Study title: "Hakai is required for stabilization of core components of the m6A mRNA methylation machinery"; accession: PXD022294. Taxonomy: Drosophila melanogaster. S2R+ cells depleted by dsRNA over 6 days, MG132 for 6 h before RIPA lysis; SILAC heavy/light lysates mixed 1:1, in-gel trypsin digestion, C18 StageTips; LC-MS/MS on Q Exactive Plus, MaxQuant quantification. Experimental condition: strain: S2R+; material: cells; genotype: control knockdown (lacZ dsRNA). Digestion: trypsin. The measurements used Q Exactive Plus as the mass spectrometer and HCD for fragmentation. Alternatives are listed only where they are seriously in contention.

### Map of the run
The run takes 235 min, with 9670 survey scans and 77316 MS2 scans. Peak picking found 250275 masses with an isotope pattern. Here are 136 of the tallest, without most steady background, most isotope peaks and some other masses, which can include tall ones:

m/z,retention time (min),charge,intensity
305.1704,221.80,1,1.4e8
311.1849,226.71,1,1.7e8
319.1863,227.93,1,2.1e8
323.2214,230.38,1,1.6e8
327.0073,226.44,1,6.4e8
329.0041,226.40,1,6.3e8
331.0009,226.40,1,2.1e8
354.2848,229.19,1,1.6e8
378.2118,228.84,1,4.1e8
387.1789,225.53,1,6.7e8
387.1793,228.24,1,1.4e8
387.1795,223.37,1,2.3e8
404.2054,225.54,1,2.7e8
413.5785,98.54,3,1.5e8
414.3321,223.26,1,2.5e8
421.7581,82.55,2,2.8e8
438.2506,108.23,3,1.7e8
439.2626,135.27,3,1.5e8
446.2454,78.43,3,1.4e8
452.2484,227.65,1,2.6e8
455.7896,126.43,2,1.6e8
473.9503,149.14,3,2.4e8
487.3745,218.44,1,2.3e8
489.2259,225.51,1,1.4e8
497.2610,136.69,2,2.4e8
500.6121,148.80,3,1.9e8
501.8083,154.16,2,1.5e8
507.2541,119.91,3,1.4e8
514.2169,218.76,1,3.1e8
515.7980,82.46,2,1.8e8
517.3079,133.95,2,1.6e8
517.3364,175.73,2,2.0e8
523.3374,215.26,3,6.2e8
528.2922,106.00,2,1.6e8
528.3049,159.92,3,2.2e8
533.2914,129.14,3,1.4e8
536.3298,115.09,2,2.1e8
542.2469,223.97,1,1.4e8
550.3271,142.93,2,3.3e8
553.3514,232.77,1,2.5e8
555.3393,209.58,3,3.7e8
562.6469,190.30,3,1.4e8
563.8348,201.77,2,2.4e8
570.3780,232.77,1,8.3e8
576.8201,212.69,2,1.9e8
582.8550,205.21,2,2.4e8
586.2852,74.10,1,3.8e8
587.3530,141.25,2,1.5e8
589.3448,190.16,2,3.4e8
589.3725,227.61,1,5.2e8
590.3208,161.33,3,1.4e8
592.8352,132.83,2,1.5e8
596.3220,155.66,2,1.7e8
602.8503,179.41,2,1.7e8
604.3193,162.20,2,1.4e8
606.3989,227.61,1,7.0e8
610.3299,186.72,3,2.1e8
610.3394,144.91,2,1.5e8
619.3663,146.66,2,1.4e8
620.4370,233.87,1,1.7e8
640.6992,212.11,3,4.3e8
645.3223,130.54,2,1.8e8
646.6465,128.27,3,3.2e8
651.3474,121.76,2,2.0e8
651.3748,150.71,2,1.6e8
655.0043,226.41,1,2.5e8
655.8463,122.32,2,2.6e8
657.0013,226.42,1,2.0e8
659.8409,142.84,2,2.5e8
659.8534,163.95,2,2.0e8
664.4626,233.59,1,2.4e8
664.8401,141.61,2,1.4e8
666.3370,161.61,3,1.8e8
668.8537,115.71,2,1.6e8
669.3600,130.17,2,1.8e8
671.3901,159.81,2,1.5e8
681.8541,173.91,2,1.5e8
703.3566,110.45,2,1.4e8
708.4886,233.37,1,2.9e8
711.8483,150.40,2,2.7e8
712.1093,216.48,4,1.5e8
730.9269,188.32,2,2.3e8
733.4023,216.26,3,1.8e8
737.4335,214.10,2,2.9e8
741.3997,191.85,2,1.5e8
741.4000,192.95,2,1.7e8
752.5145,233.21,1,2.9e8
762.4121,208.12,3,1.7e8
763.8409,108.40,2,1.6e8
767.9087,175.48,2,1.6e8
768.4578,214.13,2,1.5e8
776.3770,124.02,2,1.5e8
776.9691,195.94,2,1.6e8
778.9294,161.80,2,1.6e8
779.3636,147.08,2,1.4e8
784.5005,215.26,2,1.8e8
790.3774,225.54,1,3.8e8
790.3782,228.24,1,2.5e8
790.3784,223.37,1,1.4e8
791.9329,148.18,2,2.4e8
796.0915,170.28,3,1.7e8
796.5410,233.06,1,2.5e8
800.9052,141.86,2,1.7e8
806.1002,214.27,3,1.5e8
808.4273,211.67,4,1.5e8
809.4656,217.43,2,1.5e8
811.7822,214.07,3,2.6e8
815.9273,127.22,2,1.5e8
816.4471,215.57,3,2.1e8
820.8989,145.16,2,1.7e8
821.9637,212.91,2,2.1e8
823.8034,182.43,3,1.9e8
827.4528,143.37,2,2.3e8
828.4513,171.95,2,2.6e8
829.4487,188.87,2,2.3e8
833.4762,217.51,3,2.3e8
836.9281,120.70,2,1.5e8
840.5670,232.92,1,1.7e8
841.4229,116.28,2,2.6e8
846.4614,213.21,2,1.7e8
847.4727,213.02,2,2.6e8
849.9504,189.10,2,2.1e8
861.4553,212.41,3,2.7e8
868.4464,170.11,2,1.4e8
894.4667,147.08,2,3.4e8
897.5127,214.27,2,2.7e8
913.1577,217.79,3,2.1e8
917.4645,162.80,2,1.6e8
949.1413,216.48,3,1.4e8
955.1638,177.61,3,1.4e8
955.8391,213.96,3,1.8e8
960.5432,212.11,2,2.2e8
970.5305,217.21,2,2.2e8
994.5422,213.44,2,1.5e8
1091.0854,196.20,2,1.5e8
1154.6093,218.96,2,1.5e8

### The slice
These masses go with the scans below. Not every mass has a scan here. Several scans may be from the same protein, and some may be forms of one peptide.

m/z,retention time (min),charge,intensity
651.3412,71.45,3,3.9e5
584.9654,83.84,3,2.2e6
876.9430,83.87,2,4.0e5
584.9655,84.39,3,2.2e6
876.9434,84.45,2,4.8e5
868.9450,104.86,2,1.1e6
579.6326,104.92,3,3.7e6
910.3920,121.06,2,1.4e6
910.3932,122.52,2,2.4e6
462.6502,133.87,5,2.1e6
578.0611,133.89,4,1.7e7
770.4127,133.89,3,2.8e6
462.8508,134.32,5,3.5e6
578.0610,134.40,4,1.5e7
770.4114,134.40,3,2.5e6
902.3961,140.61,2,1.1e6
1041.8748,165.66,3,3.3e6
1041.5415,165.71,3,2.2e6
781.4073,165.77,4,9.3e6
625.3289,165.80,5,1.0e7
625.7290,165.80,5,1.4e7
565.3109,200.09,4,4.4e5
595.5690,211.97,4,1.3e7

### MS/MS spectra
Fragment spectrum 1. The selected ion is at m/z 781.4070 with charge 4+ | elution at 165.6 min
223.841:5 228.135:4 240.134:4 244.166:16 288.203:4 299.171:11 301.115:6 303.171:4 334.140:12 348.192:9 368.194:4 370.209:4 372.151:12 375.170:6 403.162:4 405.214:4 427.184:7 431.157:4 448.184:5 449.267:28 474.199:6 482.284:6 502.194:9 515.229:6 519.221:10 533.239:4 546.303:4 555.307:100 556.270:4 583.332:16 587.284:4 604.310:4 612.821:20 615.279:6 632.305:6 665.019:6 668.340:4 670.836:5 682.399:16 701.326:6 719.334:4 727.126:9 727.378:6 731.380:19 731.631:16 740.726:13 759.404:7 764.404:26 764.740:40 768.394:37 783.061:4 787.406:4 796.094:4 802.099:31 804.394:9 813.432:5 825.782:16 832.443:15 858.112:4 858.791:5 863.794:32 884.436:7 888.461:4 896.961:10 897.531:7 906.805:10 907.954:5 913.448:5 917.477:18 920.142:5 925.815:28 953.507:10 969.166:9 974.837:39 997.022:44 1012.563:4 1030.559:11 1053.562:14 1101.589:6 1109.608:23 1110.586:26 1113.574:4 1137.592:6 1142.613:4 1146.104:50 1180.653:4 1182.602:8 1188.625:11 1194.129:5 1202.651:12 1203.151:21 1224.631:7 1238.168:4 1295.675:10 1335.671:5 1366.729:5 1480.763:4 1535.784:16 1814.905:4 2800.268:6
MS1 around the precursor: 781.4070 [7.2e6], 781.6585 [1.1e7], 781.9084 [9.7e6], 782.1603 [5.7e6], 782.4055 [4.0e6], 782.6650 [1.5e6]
Putative peptide: SIFGENALANLSIEKPVDDPDSKVTGHIR 99%
Peak identities: 228.14: NL internal, 288.20: y2, 299.17: NAL internal, 301.12: GEN internal, 334.14: FGE internal, 348.19: b3, 370.21: NALA internal, 372.15: GENA internal, 405.21: b4, 427.18: PVDD internal, 448.18: FGEN internal, 449.27: y8++, 482.28: y4, 546.30: y10-H2O++, 555.31: y10++, 583.33: y5, 604.31: y11-NH3++, 612.82: y11++, 665.02: y18+++, 682.40: y6, 701.33: b7-H2O, 719.33: b7, 731.38: y27++++, 731.63: y27++++ 13C, 740.73: y20+++, 764.40: y21+++, 764.74: y21+++ 13C, 768.39: y14++, 802.10: y22+++, 825.78: y23+++, 832.44: y15++, 863.79: y24+++, 896.96: y16++, 897.53: y8, 906.81: y25+++, 925.82: y26+++, 953.51: y17++, 974.84: y27+++, 997.02: y18++, 1012.56: y9, 1053.56: y19++, 1101.59: y20-H2O++, 1109.61: y10, 1110.59: y20++, 1137.59: y21-NH3++, 1146.10: y21++, 1194.13: y22-NH3++, 1202.65: y22++, 1203.15: y22++ 13C, 1224.63: y11, 1238.17: y23++, 1535.78: y14

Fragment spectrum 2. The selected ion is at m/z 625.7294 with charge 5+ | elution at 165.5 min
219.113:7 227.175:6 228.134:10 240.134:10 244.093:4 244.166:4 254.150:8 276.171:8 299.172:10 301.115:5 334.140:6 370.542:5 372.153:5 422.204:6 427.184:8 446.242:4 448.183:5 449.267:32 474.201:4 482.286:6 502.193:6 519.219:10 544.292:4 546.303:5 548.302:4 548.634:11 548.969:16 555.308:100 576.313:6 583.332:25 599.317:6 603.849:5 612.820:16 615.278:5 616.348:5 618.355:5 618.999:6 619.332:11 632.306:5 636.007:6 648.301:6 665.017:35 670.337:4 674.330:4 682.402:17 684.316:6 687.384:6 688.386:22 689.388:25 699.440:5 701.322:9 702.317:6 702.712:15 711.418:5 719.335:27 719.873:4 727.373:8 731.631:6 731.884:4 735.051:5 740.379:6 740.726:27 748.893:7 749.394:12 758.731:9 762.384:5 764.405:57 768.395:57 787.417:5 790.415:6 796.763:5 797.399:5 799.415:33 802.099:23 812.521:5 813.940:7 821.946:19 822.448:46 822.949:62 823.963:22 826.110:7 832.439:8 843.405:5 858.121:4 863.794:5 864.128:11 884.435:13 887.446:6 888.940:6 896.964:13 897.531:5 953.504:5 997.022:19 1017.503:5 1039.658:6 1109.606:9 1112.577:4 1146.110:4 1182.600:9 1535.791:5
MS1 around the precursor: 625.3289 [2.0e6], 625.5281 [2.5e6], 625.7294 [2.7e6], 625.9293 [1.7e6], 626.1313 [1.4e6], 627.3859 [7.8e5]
Putative peptide: SIFGENALANLSIEKPVDDPDSKVTGHIR picked at isotope +2 99%
Peak identities: 228.13: NL internal, 244.09: EN internal, 299.17: NAL internal, 301.12: GEN internal, 334.14: FGE internal, 370.54: y10+++, 372.15: GENA internal, 427.18: PVDD internal, 448.18: FGEN internal, 449.27: y8++, 482.29: y4, 546.30: y10-H2O++, 555.31: y10++, 583.33: y5, 612.82: y11++, 636.01: y17+++, 648.30: b6, 665.02: y18+++, 670.34: y12++, 682.40: y6, 701.32: b7-H2O, 702.32: b7-NH3, 702.71: y19+++, 719.34: b7, 719.87: y13++, 740.73: y20+++, 764.41: y21+++, 768.40: y14++, 802.10: y22+++, 832.44: y15++, 863.79: y24+++, 864.13: y24+++ 13C, 896.96: y16++, 897.53: y8, 953.50: y17++, 997.02: y18++, 1017.50: b10, 1109.61: y10, 1112.58: b11-H2O, 1146.11: y21++, 1535.79: y14

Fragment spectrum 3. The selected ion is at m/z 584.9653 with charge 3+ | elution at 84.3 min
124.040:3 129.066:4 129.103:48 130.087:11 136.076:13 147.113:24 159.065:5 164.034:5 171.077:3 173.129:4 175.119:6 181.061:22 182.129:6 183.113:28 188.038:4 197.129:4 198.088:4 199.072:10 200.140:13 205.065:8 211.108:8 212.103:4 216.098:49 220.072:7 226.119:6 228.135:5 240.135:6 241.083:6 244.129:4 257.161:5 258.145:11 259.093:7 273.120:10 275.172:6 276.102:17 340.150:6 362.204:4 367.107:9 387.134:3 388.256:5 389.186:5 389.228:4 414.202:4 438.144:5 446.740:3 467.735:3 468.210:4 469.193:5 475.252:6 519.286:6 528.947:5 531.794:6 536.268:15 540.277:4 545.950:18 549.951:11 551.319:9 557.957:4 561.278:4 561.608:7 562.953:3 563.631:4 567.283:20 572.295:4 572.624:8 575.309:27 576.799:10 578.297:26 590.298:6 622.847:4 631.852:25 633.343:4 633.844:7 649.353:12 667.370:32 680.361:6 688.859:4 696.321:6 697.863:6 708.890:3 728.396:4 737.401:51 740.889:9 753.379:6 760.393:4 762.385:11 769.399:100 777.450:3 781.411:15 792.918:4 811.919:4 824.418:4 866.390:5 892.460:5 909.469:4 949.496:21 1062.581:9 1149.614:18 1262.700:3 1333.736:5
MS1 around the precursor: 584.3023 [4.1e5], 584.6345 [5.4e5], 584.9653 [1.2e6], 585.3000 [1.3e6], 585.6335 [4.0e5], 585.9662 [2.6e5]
Putative peptide: SQGM[+15.9949]ALSLGDKISSSQK 99%
Peak identities: 129.10: y1-H2O, 130.09: y1-NH3, 147.11: y1, 198.09: b2-H2O, 199.07: b2-NH3, 205.07: GM[+15.9949] internal, 216.10: b2, 244.13: DK internal, 257.16: y2-H2O, 258.15: y2-NH3, 273.12: b3, 275.17: y2, 276.10: GM[+15.9949]A internal, 362.20: y3, 389.19: GM[+15.9949]AL internal, 389.23: y7++, 446.74: y8++, 475.25: y9++, 531.79: y10++, 536.27: y5, 540.28: b6-CH4SO, 563.63: prec-CH4SO+++, 575.31: y11++, 622.85: y12-H2O++, 631.85: y12++, 649.35: y6, 667.37: y13++, 708.89: y14-CH4SO++, 737.40: y15-CH4SO++, 740.89: y14++, 760.39: y15-H2O++, 769.40: y15++, 777.45: y7, 824.42: y16-H2O++, 949.50: y9, 1062.58: y10, 1149.61: y11, 1262.70: y12, 1333.74: y13

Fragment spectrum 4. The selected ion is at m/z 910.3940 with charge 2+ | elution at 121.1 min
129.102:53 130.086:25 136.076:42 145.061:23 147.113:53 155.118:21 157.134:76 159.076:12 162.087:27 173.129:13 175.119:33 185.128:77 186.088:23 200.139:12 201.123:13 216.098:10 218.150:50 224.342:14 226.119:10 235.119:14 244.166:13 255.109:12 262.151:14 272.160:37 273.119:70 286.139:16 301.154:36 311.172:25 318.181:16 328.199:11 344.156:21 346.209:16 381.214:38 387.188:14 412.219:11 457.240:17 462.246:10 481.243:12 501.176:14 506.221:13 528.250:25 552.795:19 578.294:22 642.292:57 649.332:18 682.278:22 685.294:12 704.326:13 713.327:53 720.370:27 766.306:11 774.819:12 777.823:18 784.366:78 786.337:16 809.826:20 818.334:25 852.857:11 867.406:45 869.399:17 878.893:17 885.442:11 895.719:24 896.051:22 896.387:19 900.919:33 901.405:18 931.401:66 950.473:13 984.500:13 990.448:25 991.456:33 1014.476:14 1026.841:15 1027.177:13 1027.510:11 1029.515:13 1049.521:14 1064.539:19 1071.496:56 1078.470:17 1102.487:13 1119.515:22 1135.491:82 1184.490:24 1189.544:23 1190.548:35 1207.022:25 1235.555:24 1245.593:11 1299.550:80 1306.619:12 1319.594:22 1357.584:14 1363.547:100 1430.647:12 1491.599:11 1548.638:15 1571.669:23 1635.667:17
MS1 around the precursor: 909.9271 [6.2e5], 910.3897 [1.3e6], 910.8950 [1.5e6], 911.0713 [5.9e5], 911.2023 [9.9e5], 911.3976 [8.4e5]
Putative peptide: ALSGQC[+125.0477]GFM[+15.9949]AANM[+15.9949]YAK 99%
Peak identities: 129.10: y1-H2O, 130.09: y1-NH3, 136.08: immonium Y, 145.06: SG internal, 147.11: y1, 157.13: a2, 185.13: b2, 186.09: GQ internal, 200.14: y2-H2O, 201.12: y2-NH3, 218.15: y2, 244.17: a3, 255.11: SGQ-H2O internal, 272.16: b3, 273.12: SGQ internal, 311.17: b4-H2O, 381.21: y3, 457.24: b5, 501.18: SGQC[+125.0477] internal, 528.25: y4, 578.29: y5-CH4SO, 642.29: y5, 649.33: y6-CH4SO, 682.28: y11++, 685.29: b6, 713.33: y6, 720.37: y7-CH4SO, 766.31: y13-NH3++, 774.82: y13++, 784.37: y7, 786.34: y14-CH4SO++, 809.83: y14-NH3++, 818.33: y14++, 867.41: y8-CH4SO, 931.40: y8, 1014.48: y9-CH4SO, 1071.50: y10-CH4SO, 1078.47: y9, 1135.49: y10, 1299.55: y11-CH4SO, 1363.55: y11, 1491.60: y12, 1548.64: y13, 1571.67: y14-CH4SO, 1635.67: y14

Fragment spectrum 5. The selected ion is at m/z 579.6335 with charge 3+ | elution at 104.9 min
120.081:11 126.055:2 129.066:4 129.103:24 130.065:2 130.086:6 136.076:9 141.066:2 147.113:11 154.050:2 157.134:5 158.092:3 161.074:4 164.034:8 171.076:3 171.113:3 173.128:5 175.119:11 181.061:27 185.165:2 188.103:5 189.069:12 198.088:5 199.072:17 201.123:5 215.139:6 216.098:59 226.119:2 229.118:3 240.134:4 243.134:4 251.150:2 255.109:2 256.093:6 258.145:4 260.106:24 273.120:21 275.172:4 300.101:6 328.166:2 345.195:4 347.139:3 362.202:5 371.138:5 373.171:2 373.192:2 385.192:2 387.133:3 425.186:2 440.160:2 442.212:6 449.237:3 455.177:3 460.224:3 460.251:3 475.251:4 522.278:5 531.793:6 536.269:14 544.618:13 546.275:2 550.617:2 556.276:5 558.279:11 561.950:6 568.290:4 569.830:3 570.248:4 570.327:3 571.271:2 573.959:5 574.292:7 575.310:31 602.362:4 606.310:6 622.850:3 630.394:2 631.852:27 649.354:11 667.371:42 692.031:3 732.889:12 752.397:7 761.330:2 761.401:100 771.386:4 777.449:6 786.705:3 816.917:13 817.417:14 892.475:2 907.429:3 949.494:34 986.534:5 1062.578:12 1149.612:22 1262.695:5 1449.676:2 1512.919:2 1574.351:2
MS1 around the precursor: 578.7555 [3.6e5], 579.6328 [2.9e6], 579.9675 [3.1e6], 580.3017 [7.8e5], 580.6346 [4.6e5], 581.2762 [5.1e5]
Compared with scan 3, the neutral mass is about 16.00 Da lighter. Recurring here: scan 3's y9++, y10, y10++, y11, y11++, y12, y12++ and y13++. Moved by the same mass, divided by the ion's charge: that scan's y14++ to 732.89, y15++ to 761.40.
Putative peptide: SQGMALSLGDKISSSQK 99%
Peak identities: 129.10: y1-H2O, 130.09: y1-NH3, 147.11: y1, 161.07: GM-CO internal, 171.11: LG internal, 173.13: LS-CO internal, 188.10: a2, 189.07: GM internal, 198.09: b2-H2O, 199.07: b2-NH3, 201.12: LS internal, 216.10: b2, 255.11: b3-H2O, 256.09: b3-NH3, 258.15: y2-NH3, 260.11: GMA internal, 273.12: b3, 275.17: y2, 362.20: y3, 373.17: SLGD internal, 373.19: GMAL internal, 387.13: b4-NH3, 449.24: y4, 475.25: y9++, 531.79: y10++, 536.27: y5, 573.96: prec-NH3+++, 574.29: prec-NH3+++ 13C, 575.31: y11++, 622.85: y12-H2O++, 631.85: y12++, 649.35: y6, 667.37: y13++, 732.89: y14++, 752.40: y15-H2O++, 761.40: y15++, 777.45: y7, 816.92: y16-NH3++, 817.42: y16-NH3++ 13C, 892.48: y8, 949.49: y9, 1062.58: y10, 1149.61: y11, 1262.70: y12

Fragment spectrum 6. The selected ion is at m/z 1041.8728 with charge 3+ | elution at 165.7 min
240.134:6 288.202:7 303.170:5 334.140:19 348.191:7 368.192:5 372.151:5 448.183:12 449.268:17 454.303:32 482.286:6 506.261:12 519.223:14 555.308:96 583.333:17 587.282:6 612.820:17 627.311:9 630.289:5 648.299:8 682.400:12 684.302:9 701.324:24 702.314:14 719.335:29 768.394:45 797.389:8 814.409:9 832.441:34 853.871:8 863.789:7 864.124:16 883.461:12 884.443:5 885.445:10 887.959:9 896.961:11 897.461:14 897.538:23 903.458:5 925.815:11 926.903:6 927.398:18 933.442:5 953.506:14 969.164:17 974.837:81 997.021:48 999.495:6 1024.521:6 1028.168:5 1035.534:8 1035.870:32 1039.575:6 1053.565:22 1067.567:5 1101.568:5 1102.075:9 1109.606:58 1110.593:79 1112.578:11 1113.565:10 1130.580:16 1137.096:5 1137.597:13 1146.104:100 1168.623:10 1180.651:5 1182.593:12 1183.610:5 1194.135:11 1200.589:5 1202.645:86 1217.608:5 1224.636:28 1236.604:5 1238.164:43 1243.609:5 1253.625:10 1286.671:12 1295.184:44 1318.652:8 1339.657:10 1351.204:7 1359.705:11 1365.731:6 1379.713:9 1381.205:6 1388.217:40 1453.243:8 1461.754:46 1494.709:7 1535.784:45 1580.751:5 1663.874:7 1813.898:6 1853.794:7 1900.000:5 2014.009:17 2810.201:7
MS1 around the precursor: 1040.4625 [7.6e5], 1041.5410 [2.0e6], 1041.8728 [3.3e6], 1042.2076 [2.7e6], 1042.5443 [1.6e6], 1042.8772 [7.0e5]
Putative peptide: SIFGENALANLSIEKPVDDPDSKVTGHIR picked at isotope +1 99%
Peak identities: 288.20: y2, 334.14: FGE internal, 348.19: b3, 372.15: GENA internal, 448.18: FGEN internal, 449.27: y8++, 482.29: y4, 555.31: y10++, 583.33: y5, 612.82: y11++, 630.29: b6-H2O, 648.30: b6, 682.40: y6, 701.32: b7-H2O, 702.31: b7-NH3, 719.34: b7, 768.39: y14++, 814.41: b8-H2O, 832.44: y15++, 885.45: b9-H2O, 887.96: y16-H2O++, 896.96: y16++, 897.46: y16++ 13C, 903.46: b9, 925.82: y26+++, 953.51: y17++, 974.84: y27+++, 997.02: y18++, 999.50: b10-H2O, 1035.53: prec-H2O+++, 1035.87: prec-NH3+++, 1053.57: y19++, 1102.08: y20-NH3++, 1109.61: y10, 1110.59: y20++, 1112.58: b11-H2O, 1130.58: b11, 1137.10: y21-H2O++, 1137.60: y21-NH3++, 1146.10: y21++, 1194.14: y22-NH3++, 1200.59: b12-NH3, 1202.65: y22++, 1217.61: b12, 1224.64: y11, 1238.16: y23++, 1286.67: y24-NH3++, 1295.18: y24++, 1339.66: y12, 1351.20: y25-NH3++, 1359.71: y25++, 1379.71: y26-NH3++, 1388.22: y26++, 1453.24: y27-NH3++, 1461.75: y27++, 1535.78: y14, 1663.87: y15, 2014.01: b19

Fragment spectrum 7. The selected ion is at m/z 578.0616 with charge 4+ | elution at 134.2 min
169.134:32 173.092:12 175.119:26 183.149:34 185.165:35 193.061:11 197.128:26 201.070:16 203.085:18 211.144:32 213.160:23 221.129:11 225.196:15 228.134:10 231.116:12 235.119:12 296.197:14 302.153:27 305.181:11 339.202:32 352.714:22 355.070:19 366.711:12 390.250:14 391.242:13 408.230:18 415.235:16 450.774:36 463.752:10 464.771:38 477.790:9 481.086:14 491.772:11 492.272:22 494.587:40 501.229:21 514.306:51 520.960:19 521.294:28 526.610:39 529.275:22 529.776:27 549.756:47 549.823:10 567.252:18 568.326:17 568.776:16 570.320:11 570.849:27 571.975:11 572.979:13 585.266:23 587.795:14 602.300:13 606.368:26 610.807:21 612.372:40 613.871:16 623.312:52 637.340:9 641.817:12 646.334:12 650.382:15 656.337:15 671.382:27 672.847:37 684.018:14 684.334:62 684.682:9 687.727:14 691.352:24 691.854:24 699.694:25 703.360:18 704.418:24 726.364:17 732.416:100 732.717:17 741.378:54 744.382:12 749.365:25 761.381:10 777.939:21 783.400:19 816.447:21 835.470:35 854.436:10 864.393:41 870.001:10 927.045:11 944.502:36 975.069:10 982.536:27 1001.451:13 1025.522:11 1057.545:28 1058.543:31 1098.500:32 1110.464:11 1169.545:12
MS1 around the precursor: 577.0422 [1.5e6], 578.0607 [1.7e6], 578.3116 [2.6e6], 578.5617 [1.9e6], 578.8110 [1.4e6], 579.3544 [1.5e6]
Putative peptide: LVERPHPVVLAPHDFC[+125.0477]NIK 99%
Peak identities: 185.17: a2, 213.16: b2, 296.20: PVV internal, 366.71: b6++, 415.24: b7++, 464.77: b8++, 501.23: y7++, 514.31: b9++, 520.96: b14+++, 521.29: b14+++ 13C, 526.61: y13+++, 549.76: y8++, 570.85: b10++, 602.30: y4, 606.37: b11++, 641.82: y10++, 684.02: b17+++, 691.35: y11++, 691.85: y11++ 13C, 699.69: y17+++, 704.42: a6, 732.42: b6, 732.72: y18+++, 749.37: y5, 864.39: y6, 1001.45: y7, 1025.52: b17++, 1098.50: y8, 1169.55: y9

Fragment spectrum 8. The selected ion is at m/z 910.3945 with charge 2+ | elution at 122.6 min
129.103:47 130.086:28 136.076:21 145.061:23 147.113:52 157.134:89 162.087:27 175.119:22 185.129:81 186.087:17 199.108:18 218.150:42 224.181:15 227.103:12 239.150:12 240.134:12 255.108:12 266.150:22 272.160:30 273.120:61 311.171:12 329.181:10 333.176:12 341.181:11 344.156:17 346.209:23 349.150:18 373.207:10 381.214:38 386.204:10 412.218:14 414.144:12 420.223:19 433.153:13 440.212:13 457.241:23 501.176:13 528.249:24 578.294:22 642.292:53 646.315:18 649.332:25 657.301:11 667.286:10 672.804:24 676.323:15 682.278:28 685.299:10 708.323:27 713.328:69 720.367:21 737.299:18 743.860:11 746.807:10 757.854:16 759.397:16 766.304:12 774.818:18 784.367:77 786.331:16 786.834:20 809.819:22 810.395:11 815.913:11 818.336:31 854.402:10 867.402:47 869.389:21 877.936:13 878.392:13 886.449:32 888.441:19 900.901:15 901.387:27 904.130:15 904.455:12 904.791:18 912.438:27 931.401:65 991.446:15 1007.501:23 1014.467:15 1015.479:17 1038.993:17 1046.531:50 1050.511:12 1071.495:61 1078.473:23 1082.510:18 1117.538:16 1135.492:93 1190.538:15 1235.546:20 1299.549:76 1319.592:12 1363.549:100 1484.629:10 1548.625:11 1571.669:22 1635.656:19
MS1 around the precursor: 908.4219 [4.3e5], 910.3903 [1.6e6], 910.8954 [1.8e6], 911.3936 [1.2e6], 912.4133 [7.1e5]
The same precursor as scan 4, but 2 min later. The peaks in common include that scan's y9, y10, y11, y11++, y13, y13++, y14 and y14++.
Putative peptide: ALSGQC[+125.0477]GFM[+15.9949]AANM[+15.9949]YAK 99%
Peak identities: 129.10: y1-H2O, 130.09: y1-NH3, 136.08: immonium Y, 145.06: SG internal, 147.11: y1, 157.13: a2, 185.13: b2, 186.09: GQ internal, 218.15: y2, 255.11: SGQ-H2O internal, 272.16: b3, 273.12: SGQ internal, 311.17: b4-H2O, 329.18: b4, 381.21: y3, 386.20: LSGQ internal, 414.14: GQC[+125.0477] internal, 433.15: C[+125.0477]GF internal, 440.21: b5-NH3, 457.24: b5, 501.18: SGQC[+125.0477] internal, 528.25: y4, 578.29: y5-CH4SO, 642.29: y5, 649.33: y6-CH4SO, 657.30: a6, 667.29: b6-H2O, 682.28: y11++, 685.30: b6, 713.33: y6, 720.37: y7-CH4SO, 766.30: y13-NH3++, 774.82: y13++, 784.37: y7, 786.33: y14-CH4SO++, 786.83: y14-CH4SO++ 13C, 809.82: y14-NH3++, 818.34: y14++, 867.40: y8-CH4SO, 878.39: prec-CH4SO++, 901.39: prec-H2O++, 931.40: y8, 1014.47: y9-CH4SO, 1015.48: y9-CH4SO 13C, 1071.50: y10-CH4SO, 1078.47: y9, 1135.49: y10, 1299.55: y11-CH4SO, 1363.55: y11, 1484.63: y13-CH4SO, 1548.63: y13, 1571.67: y14-CH4SO, 1635.66: y14

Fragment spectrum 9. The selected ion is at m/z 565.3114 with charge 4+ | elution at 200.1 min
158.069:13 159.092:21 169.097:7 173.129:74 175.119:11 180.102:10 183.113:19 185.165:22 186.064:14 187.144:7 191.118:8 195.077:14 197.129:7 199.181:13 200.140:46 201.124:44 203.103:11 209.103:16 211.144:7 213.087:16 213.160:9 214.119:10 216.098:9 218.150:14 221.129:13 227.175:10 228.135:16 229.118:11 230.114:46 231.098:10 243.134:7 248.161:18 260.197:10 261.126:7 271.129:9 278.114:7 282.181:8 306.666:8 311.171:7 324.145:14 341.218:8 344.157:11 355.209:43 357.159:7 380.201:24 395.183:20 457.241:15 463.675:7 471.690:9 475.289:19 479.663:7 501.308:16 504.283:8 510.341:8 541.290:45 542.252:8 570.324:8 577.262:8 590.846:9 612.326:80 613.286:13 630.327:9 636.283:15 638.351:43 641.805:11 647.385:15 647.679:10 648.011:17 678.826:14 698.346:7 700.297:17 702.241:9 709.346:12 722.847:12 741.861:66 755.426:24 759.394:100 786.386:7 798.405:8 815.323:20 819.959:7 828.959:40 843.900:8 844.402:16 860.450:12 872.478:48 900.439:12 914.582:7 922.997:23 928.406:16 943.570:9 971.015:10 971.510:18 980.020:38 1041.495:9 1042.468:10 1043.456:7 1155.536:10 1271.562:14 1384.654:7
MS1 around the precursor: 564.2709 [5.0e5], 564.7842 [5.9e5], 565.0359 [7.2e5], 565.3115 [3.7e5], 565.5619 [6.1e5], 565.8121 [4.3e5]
Putative peptide: VTVNTSFTDLHEYLKHLLK 99%
Peak identities: 173.13: a2, 183.11: b2-H2O, 187.14: y3++, 201.12: b2, 260.20: y2, 282.18: b3-H2O, 510.34: y4, 590.85: y9++, 647.39: y10++, 755.43: y12++, 819.96: y13-H2O++, 828.96: y13++, 872.48: y14++, 914.58: y7, 923.00: y15++, 971.02: y16-H2O++, 971.51: y16-NH3++, 980.02: y16++
Looks chimeric with: TQNLLDC[+125.0477]KDDLLFAWHAK (4+, m/z 564.79): 218.15: y2, 230.11: b2, 344.16: b3, 355.21: y3, 457.24: b4, 541.29: y4, 570.32: b5, 612.33: y5, 759.39: y6, 1271.56: b10

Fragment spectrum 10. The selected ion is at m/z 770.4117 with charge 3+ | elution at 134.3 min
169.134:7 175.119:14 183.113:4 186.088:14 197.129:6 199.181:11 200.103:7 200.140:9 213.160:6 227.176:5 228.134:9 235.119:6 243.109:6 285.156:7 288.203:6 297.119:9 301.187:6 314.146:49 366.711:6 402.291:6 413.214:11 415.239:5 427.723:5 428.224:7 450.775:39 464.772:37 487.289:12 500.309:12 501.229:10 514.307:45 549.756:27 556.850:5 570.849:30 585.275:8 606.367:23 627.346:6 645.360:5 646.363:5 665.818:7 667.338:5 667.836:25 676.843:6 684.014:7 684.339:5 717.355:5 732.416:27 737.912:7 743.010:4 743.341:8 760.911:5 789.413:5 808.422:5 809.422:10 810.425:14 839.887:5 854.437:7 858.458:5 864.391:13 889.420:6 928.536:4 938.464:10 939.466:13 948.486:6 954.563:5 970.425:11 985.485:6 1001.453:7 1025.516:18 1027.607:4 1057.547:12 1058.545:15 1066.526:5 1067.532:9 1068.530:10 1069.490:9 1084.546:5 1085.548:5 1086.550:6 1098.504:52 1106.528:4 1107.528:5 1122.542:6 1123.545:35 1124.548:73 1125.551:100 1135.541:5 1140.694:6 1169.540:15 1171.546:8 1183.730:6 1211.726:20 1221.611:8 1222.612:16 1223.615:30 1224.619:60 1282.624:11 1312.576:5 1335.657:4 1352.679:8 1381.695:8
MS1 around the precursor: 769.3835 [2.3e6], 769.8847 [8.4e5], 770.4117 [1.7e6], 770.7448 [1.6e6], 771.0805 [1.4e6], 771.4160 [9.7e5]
The same neutral mass as scan 7, at another charge and at about the same time. The peaks in common include that scan's b11++, b17++, y6, y7, y7++, y8, y8++ and y9.
Putative peptide: LVERPHPVVLAPHDFC[+125.0477]NIK 99%
Peak identities: 213.16: b2, 366.71: b6++, 415.24: b7++, 464.77: b8++, 501.23: y7++, 514.31: b9++, 549.76: y8++, 570.85: b10++, 585.28: y9++, 606.37: b11++, 732.42: b6, 789.41: y13++, 864.39: y6, 928.54: b8, 1001.45: y7, 1025.52: b17++, 1027.61: b9, 1098.50: y8, 1140.69: b10, 1169.54: y9, 1183.73: a11, 1211.73: b11, 1282.62: y10, 1381.70: y11

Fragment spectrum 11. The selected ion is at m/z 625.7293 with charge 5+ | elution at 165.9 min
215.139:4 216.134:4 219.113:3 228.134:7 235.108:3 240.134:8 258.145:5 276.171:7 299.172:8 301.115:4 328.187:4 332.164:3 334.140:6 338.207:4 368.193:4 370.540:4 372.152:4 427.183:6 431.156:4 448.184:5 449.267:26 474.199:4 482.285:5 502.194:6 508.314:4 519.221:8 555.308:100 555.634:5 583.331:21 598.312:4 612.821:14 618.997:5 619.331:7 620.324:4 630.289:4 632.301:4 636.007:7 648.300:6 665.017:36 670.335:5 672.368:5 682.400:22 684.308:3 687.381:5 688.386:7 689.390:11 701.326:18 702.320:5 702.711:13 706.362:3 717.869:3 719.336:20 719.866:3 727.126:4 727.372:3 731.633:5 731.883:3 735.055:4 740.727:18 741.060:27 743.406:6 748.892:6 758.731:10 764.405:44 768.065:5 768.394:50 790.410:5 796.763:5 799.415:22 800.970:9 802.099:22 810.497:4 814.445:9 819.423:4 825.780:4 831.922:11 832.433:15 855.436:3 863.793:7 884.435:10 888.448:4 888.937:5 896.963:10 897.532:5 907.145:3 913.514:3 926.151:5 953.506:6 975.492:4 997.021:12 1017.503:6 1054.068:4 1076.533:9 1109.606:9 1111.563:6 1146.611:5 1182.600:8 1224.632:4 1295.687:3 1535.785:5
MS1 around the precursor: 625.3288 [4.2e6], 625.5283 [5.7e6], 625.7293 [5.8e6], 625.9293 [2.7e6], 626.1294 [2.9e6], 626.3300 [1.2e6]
Putative peptide: SIFGENALANLSIEKPVDDPDSKVTGHIR picked at isotope +2 98%
Peak identities: 216.13: SK internal, 228.13: NL internal, 240.13: EK-H2O internal, 258.15: EK internal, 299.17: NAL internal, 301.12: GEN internal, 334.14: FGE internal, 370.54: y10+++, 372.15: GENA internal, 427.18: PVDD internal, 448.18: FGEN internal, 449.27: y8++, 482.29: y4, 555.31: y10++, 583.33: y5, 598.31: y16+++, 612.82: y11++, 630.29: b6-H2O, 636.01: y17+++, 648.30: b6, 665.02: y18+++, 670.34: y12++, 682.40: y6, 701.33: b7-H2O, 702.71: y19+++, 719.34: b7, 719.87: y13++, 740.73: y20+++, 741.06: y20+++ 13C, 764.41: y21+++, 768.39: y14++, 802.10: y22+++, 810.50: y7, 825.78: y23+++, 863.79: y24+++, 888.45: y16-NH3++, 896.96: y16++, 897.53: y8, 953.51: y17++, 997.02: y18++, 1017.50: b10, 1109.61: y10, 1224.63: y11, 1535.79: y14

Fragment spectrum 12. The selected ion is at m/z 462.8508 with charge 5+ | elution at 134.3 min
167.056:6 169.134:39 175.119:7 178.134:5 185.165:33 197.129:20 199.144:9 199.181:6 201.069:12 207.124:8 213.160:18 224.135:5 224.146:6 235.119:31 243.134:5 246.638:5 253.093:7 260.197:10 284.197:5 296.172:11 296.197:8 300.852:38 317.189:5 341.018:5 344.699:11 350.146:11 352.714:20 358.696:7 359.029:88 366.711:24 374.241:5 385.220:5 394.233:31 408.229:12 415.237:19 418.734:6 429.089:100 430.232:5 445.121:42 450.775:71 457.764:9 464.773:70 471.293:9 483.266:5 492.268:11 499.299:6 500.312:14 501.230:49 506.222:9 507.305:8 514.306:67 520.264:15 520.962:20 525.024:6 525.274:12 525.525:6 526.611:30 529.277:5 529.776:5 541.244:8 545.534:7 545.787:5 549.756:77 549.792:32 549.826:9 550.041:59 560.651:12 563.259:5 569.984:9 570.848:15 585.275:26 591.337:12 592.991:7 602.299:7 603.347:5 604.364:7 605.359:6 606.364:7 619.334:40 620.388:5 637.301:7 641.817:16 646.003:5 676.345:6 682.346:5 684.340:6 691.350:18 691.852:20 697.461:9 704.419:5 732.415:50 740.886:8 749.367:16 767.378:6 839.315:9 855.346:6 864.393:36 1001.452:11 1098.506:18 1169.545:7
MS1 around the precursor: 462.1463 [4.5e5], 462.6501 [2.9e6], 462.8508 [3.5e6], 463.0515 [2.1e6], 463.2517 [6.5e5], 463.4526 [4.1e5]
Putative peptide: LVERPHPVVLAPHDFC[+125.0477]NIK picked at isotope +1 99%
Peak identities: 185.17: a2, 213.16: b2, 260.20: y2, 284.20: VLA internal, 296.20: PVV internal, 350.15: PHD internal, 366.71: b6++, 374.24: y3, 385.22: VER internal, 415.24: b7++, 464.77: b8++, 501.23: y7++, 514.31: b9++, 520.26: ERPH internal, 520.96: b14+++, 526.61: y13+++, 541.24: y8-NH3++, 549.76: y8++, 569.98: b15+++, 570.85: b10++, 585.28: y9++, 602.30: y4, 606.36: b11++, 641.82: y10++, 646.00: b16+++, 682.35: y11-H2O++, 691.35: y11++, 691.85: y11++ 13C, 704.42: a6, 732.42: b6, 740.89: y12++, 749.37: y5, 839.32: PHDFC[+125.0477]N internal, 864.39: y6, 1001.45: y7, 1098.51: y8, 1169.55: y9

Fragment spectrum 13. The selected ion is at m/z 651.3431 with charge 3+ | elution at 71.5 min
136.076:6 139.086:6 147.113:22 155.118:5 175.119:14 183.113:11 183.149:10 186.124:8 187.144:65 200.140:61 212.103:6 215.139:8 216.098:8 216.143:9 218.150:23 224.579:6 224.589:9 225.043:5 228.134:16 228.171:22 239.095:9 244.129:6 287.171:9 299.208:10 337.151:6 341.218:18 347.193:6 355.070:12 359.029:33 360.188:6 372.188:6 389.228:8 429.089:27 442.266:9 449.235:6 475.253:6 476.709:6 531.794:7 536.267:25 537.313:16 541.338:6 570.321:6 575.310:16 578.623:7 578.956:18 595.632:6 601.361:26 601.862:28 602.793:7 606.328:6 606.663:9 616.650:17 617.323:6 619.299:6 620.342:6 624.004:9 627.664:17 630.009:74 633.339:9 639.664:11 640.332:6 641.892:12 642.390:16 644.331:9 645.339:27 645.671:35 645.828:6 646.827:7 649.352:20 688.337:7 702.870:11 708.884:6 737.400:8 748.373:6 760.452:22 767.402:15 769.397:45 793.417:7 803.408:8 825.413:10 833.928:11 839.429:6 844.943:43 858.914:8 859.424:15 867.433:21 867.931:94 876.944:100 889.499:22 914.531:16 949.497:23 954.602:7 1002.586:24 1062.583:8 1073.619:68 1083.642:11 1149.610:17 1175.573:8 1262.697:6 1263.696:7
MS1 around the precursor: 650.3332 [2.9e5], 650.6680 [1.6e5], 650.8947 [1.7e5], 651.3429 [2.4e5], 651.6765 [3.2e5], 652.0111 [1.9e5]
Against scan 3, the neutral mass is about 199.13 Da heavier. The peaks in common include that scan's y9, y9++, y10, y10++, y11, y11++, y12 and y15++.
Putative peptide: AKSQGM[+15.9949]ALSLGDKISSSQK 99%
Peak identities: 147.11: y1, 183.11: b2-NH3, 200.14: b2, 287.17: b3, 337.15: b7-NH3++, 389.23: y7++, 449.24: y4, 475.25: y9++, 531.79: y10++, 536.27: y5, 575.31: y11++, 627.66: y18+++, 630.01: prec-CH4SO+++, 645.34: prec-H2O+++, 645.67: prec-NH3+++, 649.35: y6, 708.88: b14++, 737.40: y15-CH4SO++, 769.40: y15++, 803.41: b8, 839.43: b17++, 844.94: y17-CH4SO++, 867.93: y17-H2O++, 876.94: y17++, 949.50: y9, 1062.58: y10, 1149.61: y11, 1175.57: b12, 1262.70: y12, 1263.70: y12 13C

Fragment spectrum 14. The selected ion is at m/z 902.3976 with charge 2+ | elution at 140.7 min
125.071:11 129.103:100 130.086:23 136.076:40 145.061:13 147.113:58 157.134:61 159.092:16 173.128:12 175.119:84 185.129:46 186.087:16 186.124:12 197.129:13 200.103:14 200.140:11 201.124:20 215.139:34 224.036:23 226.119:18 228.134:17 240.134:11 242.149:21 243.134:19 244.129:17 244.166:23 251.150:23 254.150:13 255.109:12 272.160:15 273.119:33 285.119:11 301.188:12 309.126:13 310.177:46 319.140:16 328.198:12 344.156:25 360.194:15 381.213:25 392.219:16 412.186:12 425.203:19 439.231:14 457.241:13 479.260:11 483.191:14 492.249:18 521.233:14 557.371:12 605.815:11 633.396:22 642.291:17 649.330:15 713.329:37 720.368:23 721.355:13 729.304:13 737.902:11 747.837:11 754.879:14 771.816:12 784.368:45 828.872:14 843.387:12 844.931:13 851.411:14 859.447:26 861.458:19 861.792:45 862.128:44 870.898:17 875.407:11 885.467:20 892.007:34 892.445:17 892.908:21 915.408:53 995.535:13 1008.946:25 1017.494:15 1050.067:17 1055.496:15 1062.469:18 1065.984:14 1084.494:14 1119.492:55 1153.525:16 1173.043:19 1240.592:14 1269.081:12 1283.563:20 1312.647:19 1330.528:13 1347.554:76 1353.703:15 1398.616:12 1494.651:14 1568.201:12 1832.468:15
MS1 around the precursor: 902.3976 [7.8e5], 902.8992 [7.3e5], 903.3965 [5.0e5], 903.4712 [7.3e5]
Compared with scan 4, the neutral mass is about 15.99 Da lighter. Recurring here: scan 4's b2, b3, b5, y1, y3, y5, y6 and y7. Shifted by that mass: that scan's y8 to 915.41, y9 to 1062.47, y10 to 1119.49, y11 to 1347.55.
Putative peptide: ALSGQC[+125.0477]GFMAANM[+15.9949]YAK 99%
Peak identities: 129.10: y1-H2O, 130.09: y1-NH3, 136.08: immonium Y, 147.11: y1, 157.13: a2, 185.13: b2, 200.14: y2-H2O, 201.12: y2-NH3, 244.17: a3, 254.15: b3-H2O, 255.11: SGQ-H2O internal, 272.16: b3, 273.12: SGQ internal, 381.21: y3, 439.23: b5-H2O, 457.24: b5, 642.29: y5, 649.33: y6-CH4SO, 713.33: y6, 720.37: y7-CH4SO, 784.37: y7, 851.41: y8-CH4SO, 915.41: y8, 1055.50: y10-CH4SO, 1062.47: y9, 1119.49: y10, 1283.56: y11-CH4SO, 1330.53: y11-NH3, 1347.55: y11

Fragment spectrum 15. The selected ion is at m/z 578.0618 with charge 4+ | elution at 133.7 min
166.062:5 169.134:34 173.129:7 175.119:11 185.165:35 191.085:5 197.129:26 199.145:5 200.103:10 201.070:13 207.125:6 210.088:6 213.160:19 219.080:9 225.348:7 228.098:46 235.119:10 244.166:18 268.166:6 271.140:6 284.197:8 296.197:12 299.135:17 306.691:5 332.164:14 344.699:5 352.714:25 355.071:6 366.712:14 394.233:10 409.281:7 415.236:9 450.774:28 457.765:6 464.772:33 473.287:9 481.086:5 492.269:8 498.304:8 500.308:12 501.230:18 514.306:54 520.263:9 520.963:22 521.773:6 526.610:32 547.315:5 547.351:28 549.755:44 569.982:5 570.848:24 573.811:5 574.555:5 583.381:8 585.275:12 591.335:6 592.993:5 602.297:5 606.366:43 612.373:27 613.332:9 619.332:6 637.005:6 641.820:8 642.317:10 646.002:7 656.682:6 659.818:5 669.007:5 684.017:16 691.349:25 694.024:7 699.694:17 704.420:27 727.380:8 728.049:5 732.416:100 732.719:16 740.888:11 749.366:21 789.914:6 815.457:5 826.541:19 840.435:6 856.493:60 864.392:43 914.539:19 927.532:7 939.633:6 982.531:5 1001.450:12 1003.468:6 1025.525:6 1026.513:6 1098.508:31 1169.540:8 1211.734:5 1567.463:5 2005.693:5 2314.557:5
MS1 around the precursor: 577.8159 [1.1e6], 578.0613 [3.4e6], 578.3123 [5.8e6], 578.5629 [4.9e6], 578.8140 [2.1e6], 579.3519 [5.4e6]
The same precursor as scan 7 and at about the same time. The peaks in common include scan 7's y8, y8++, y9, y10++, y11++, y13+++, y17+++ and y18+++.
Putative peptide: LVERPHPVVLAPHDFC[+125.0477]NIK 99%
Peak identities: 169.13: PV-CO internal, 185.17: a2, 197.13: PV internal, 199.15: VV internal, 207.13: PH-CO internal, 213.16: b2, 235.12: PH internal, 284.20: VLA internal, 296.20: PVV internal, 366.71: b6++, 409.28: PVVL internal, 415.24: b7++, 464.77: b8++, 498.30: b4, 501.23: y7++, 514.31: b9++, 520.26: ERPH internal, 520.96: b14+++, 526.61: y13+++, 549.76: y8++, 569.98: b15+++, 570.85: b10++, 573.81: prec-NH3++++, 585.28: y9++, 602.30: y4, 606.37: b11++, 641.82: y10++, 642.32: y10++ 13C, 646.00: b16+++, 656.68: y16+++, 684.02: b17+++, 691.35: y11++, 699.69: y17+++, 704.42: a6, 732.42: b6, 732.72: y18+++, 740.89: y12++, 749.37: y5, 864.39: y6, 1001.45: y7, 1025.53: b17++, 1098.51: y8, 1169.54: y9, 1211.73: b11

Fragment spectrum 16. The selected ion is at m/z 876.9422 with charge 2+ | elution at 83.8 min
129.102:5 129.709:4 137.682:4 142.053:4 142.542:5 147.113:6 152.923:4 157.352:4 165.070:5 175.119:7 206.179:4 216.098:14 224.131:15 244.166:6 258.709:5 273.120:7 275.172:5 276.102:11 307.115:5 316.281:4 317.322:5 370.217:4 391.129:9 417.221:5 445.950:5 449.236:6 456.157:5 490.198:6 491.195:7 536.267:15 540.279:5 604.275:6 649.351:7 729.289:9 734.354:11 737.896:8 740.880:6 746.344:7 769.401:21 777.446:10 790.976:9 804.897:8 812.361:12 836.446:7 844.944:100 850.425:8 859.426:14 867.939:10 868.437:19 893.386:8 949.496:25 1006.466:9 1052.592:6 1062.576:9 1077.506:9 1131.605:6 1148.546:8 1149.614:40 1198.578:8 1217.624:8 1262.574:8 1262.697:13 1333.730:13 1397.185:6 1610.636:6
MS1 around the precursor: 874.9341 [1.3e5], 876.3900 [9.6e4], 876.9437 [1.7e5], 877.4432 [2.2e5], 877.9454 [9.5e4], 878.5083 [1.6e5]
The same neutral mass as scan 3, in a different charge state. Shared peaks include that scan's y7, y9, y10, y11, y12, y13, y14++ and y15++.
Putative peptide: SQGM[+15.9949]ALSLGDKISSSQK 99%
Peak identities: 129.10: y1-H2O, 147.11: y1, 216.10: b2, 273.12: b3, 275.17: y2, 276.10: GM[+15.9949]A internal, 449.24: y4, 491.20: b5, 536.27: y5, 540.28: b6-CH4SO, 604.28: b6, 649.35: y6, 740.88: y14++, 769.40: y15++, 777.45: y7, 844.94: prec-CH4SO++, 867.94: prec-H2O++, 868.44: prec-NH3++, 949.50: y9, 1062.58: y10, 1131.61: y11-H2O, 1149.61: y11, 1217.62: b12, 1262.70: y12, 1333.73: y13

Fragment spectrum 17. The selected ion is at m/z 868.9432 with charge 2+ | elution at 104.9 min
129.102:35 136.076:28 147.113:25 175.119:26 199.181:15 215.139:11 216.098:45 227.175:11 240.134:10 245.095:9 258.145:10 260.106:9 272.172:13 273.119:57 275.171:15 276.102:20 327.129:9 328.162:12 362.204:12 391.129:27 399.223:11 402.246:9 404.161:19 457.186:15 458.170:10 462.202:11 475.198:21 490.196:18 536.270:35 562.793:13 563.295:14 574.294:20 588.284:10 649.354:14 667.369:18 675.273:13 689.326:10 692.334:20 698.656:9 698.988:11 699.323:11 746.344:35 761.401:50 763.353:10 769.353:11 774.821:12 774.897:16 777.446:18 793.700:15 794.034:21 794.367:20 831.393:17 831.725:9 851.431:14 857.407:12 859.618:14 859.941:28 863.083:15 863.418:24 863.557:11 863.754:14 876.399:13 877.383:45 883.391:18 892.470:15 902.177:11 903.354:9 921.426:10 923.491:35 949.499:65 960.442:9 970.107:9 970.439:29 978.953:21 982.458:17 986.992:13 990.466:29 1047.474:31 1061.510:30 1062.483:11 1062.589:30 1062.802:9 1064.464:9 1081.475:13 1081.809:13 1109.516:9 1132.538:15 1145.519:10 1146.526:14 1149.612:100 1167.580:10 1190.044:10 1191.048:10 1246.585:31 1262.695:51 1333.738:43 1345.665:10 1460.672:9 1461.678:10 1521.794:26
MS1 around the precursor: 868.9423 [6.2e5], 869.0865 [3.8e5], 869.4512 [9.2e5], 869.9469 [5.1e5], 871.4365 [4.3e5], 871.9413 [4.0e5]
Same neutral mass as scan 5, in a different charge state and at about the same time. Recurring here: that scan's y7, y8, y9, y10, y11, y12, y13++ and y15++.
Putative peptide: SQGMALSLGDKISSSQK 99%
Peak identities: 129.10: y1-H2O, 147.11: y1, 216.10: b2, 258.15: y2-NH3, 260.11: GMA internal, 273.12: b3, 275.17: y2, 362.20: y3, 404.16: b4, 457.19: b5-H2O, 458.17: b5-NH3, 475.20: b5, 536.27: y5, 588.28: b6, 649.35: y6, 667.37: y13++, 761.40: y15++, 777.45: y7, 859.94: prec-H2O++, 892.47: y8, 949.50: y9, 960.44: b10, 1062.59: y10, 1149.61: y11, 1262.70: y12, 1333.74: y13, 1521.79: y15
Looks chimeric with: M[+15.9949]QDVNAAIMGNGDLNR (2+, m/z 867.90): 175.12: y1, 276.10: b2, 391.13: b3, 402.25: y3, 490.20: b4, 574.29: y5, 675.27: b6, 876.40: y8

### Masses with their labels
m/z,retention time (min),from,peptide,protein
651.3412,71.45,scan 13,AKSQGM[+15.9949]ALSLGDKISSSQK,betaCOP
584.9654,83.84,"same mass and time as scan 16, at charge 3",SQGM[+15.9949]ALSLGDKISSSQK,betaCOP
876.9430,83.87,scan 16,SQGM[+15.9949]ALSLGDKISSSQK,betaCOP
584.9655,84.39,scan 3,SQGM[+15.9949]ALSLGDKISSSQK,betaCOP
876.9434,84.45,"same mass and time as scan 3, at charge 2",SQGM[+15.9949]ALSLGDKISSSQK,betaCOP
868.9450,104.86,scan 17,SQGMALSLGDKISSSQK,betaCOP
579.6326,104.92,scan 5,SQGMALSLGDKISSSQK,betaCOP
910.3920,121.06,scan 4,ALSGQC[+125.0477]GFM[+15.9949]AANM[+15.9949]YAK,betaCOP
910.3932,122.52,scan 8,ALSGQC[+125.0477]GFM[+15.9949]AANM[+15.9949]YAK,betaCOP
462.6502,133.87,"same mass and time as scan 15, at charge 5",LVERPHPVVLAPHDFC[+125.0477]NIK,betaCOP
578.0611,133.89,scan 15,LVERPHPVVLAPHDFC[+125.0477]NIK,betaCOP
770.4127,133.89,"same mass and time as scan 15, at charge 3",LVERPHPVVLAPHDFC[+125.0477]NIK,betaCOP
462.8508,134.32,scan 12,LVERPHPVVLAPHDFC[+125.0477]NIK picked at isotope +1,betaCOP
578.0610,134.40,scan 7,LVERPHPVVLAPHDFC[+125.0477]NIK,betaCOP
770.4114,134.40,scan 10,LVERPHPVVLAPHDFC[+125.0477]NIK,betaCOP
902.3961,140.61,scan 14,ALSGQC[+125.0477]GFMAANM[+15.9949]YAK,betaCOP
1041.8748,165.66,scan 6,SIFGENALANLSIEKPVDDPDSKVTGHIR picked at isotope +1,betaCOP
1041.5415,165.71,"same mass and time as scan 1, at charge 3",SIFGENALANLSIEKPVDDPDSKVTGHIR,betaCOP
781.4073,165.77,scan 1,SIFGENALANLSIEKPVDDPDSKVTGHIR,betaCOP
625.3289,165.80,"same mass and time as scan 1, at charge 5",SIFGENALANLSIEKPVDDPDSKVTGHIR,betaCOP
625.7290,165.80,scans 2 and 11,SIFGENALANLSIEKPVDDPDSKVTGHIR picked at isotope +2,betaCOP
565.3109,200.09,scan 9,VTVNTSFTDLHEYLKHLLK,betaCOP
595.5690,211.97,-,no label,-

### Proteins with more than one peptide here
- Scans 1, 2, 3, 4, 5, 6, 7, 8, 9, 10, 11, 12, 13, 14, 15, 16 and 17: 6 peptides of Coatomer subunit beta (betaCOP, P45437). These scans cover residues 781-799, 863-881, 893-937 and 940-958 of its 964 residues.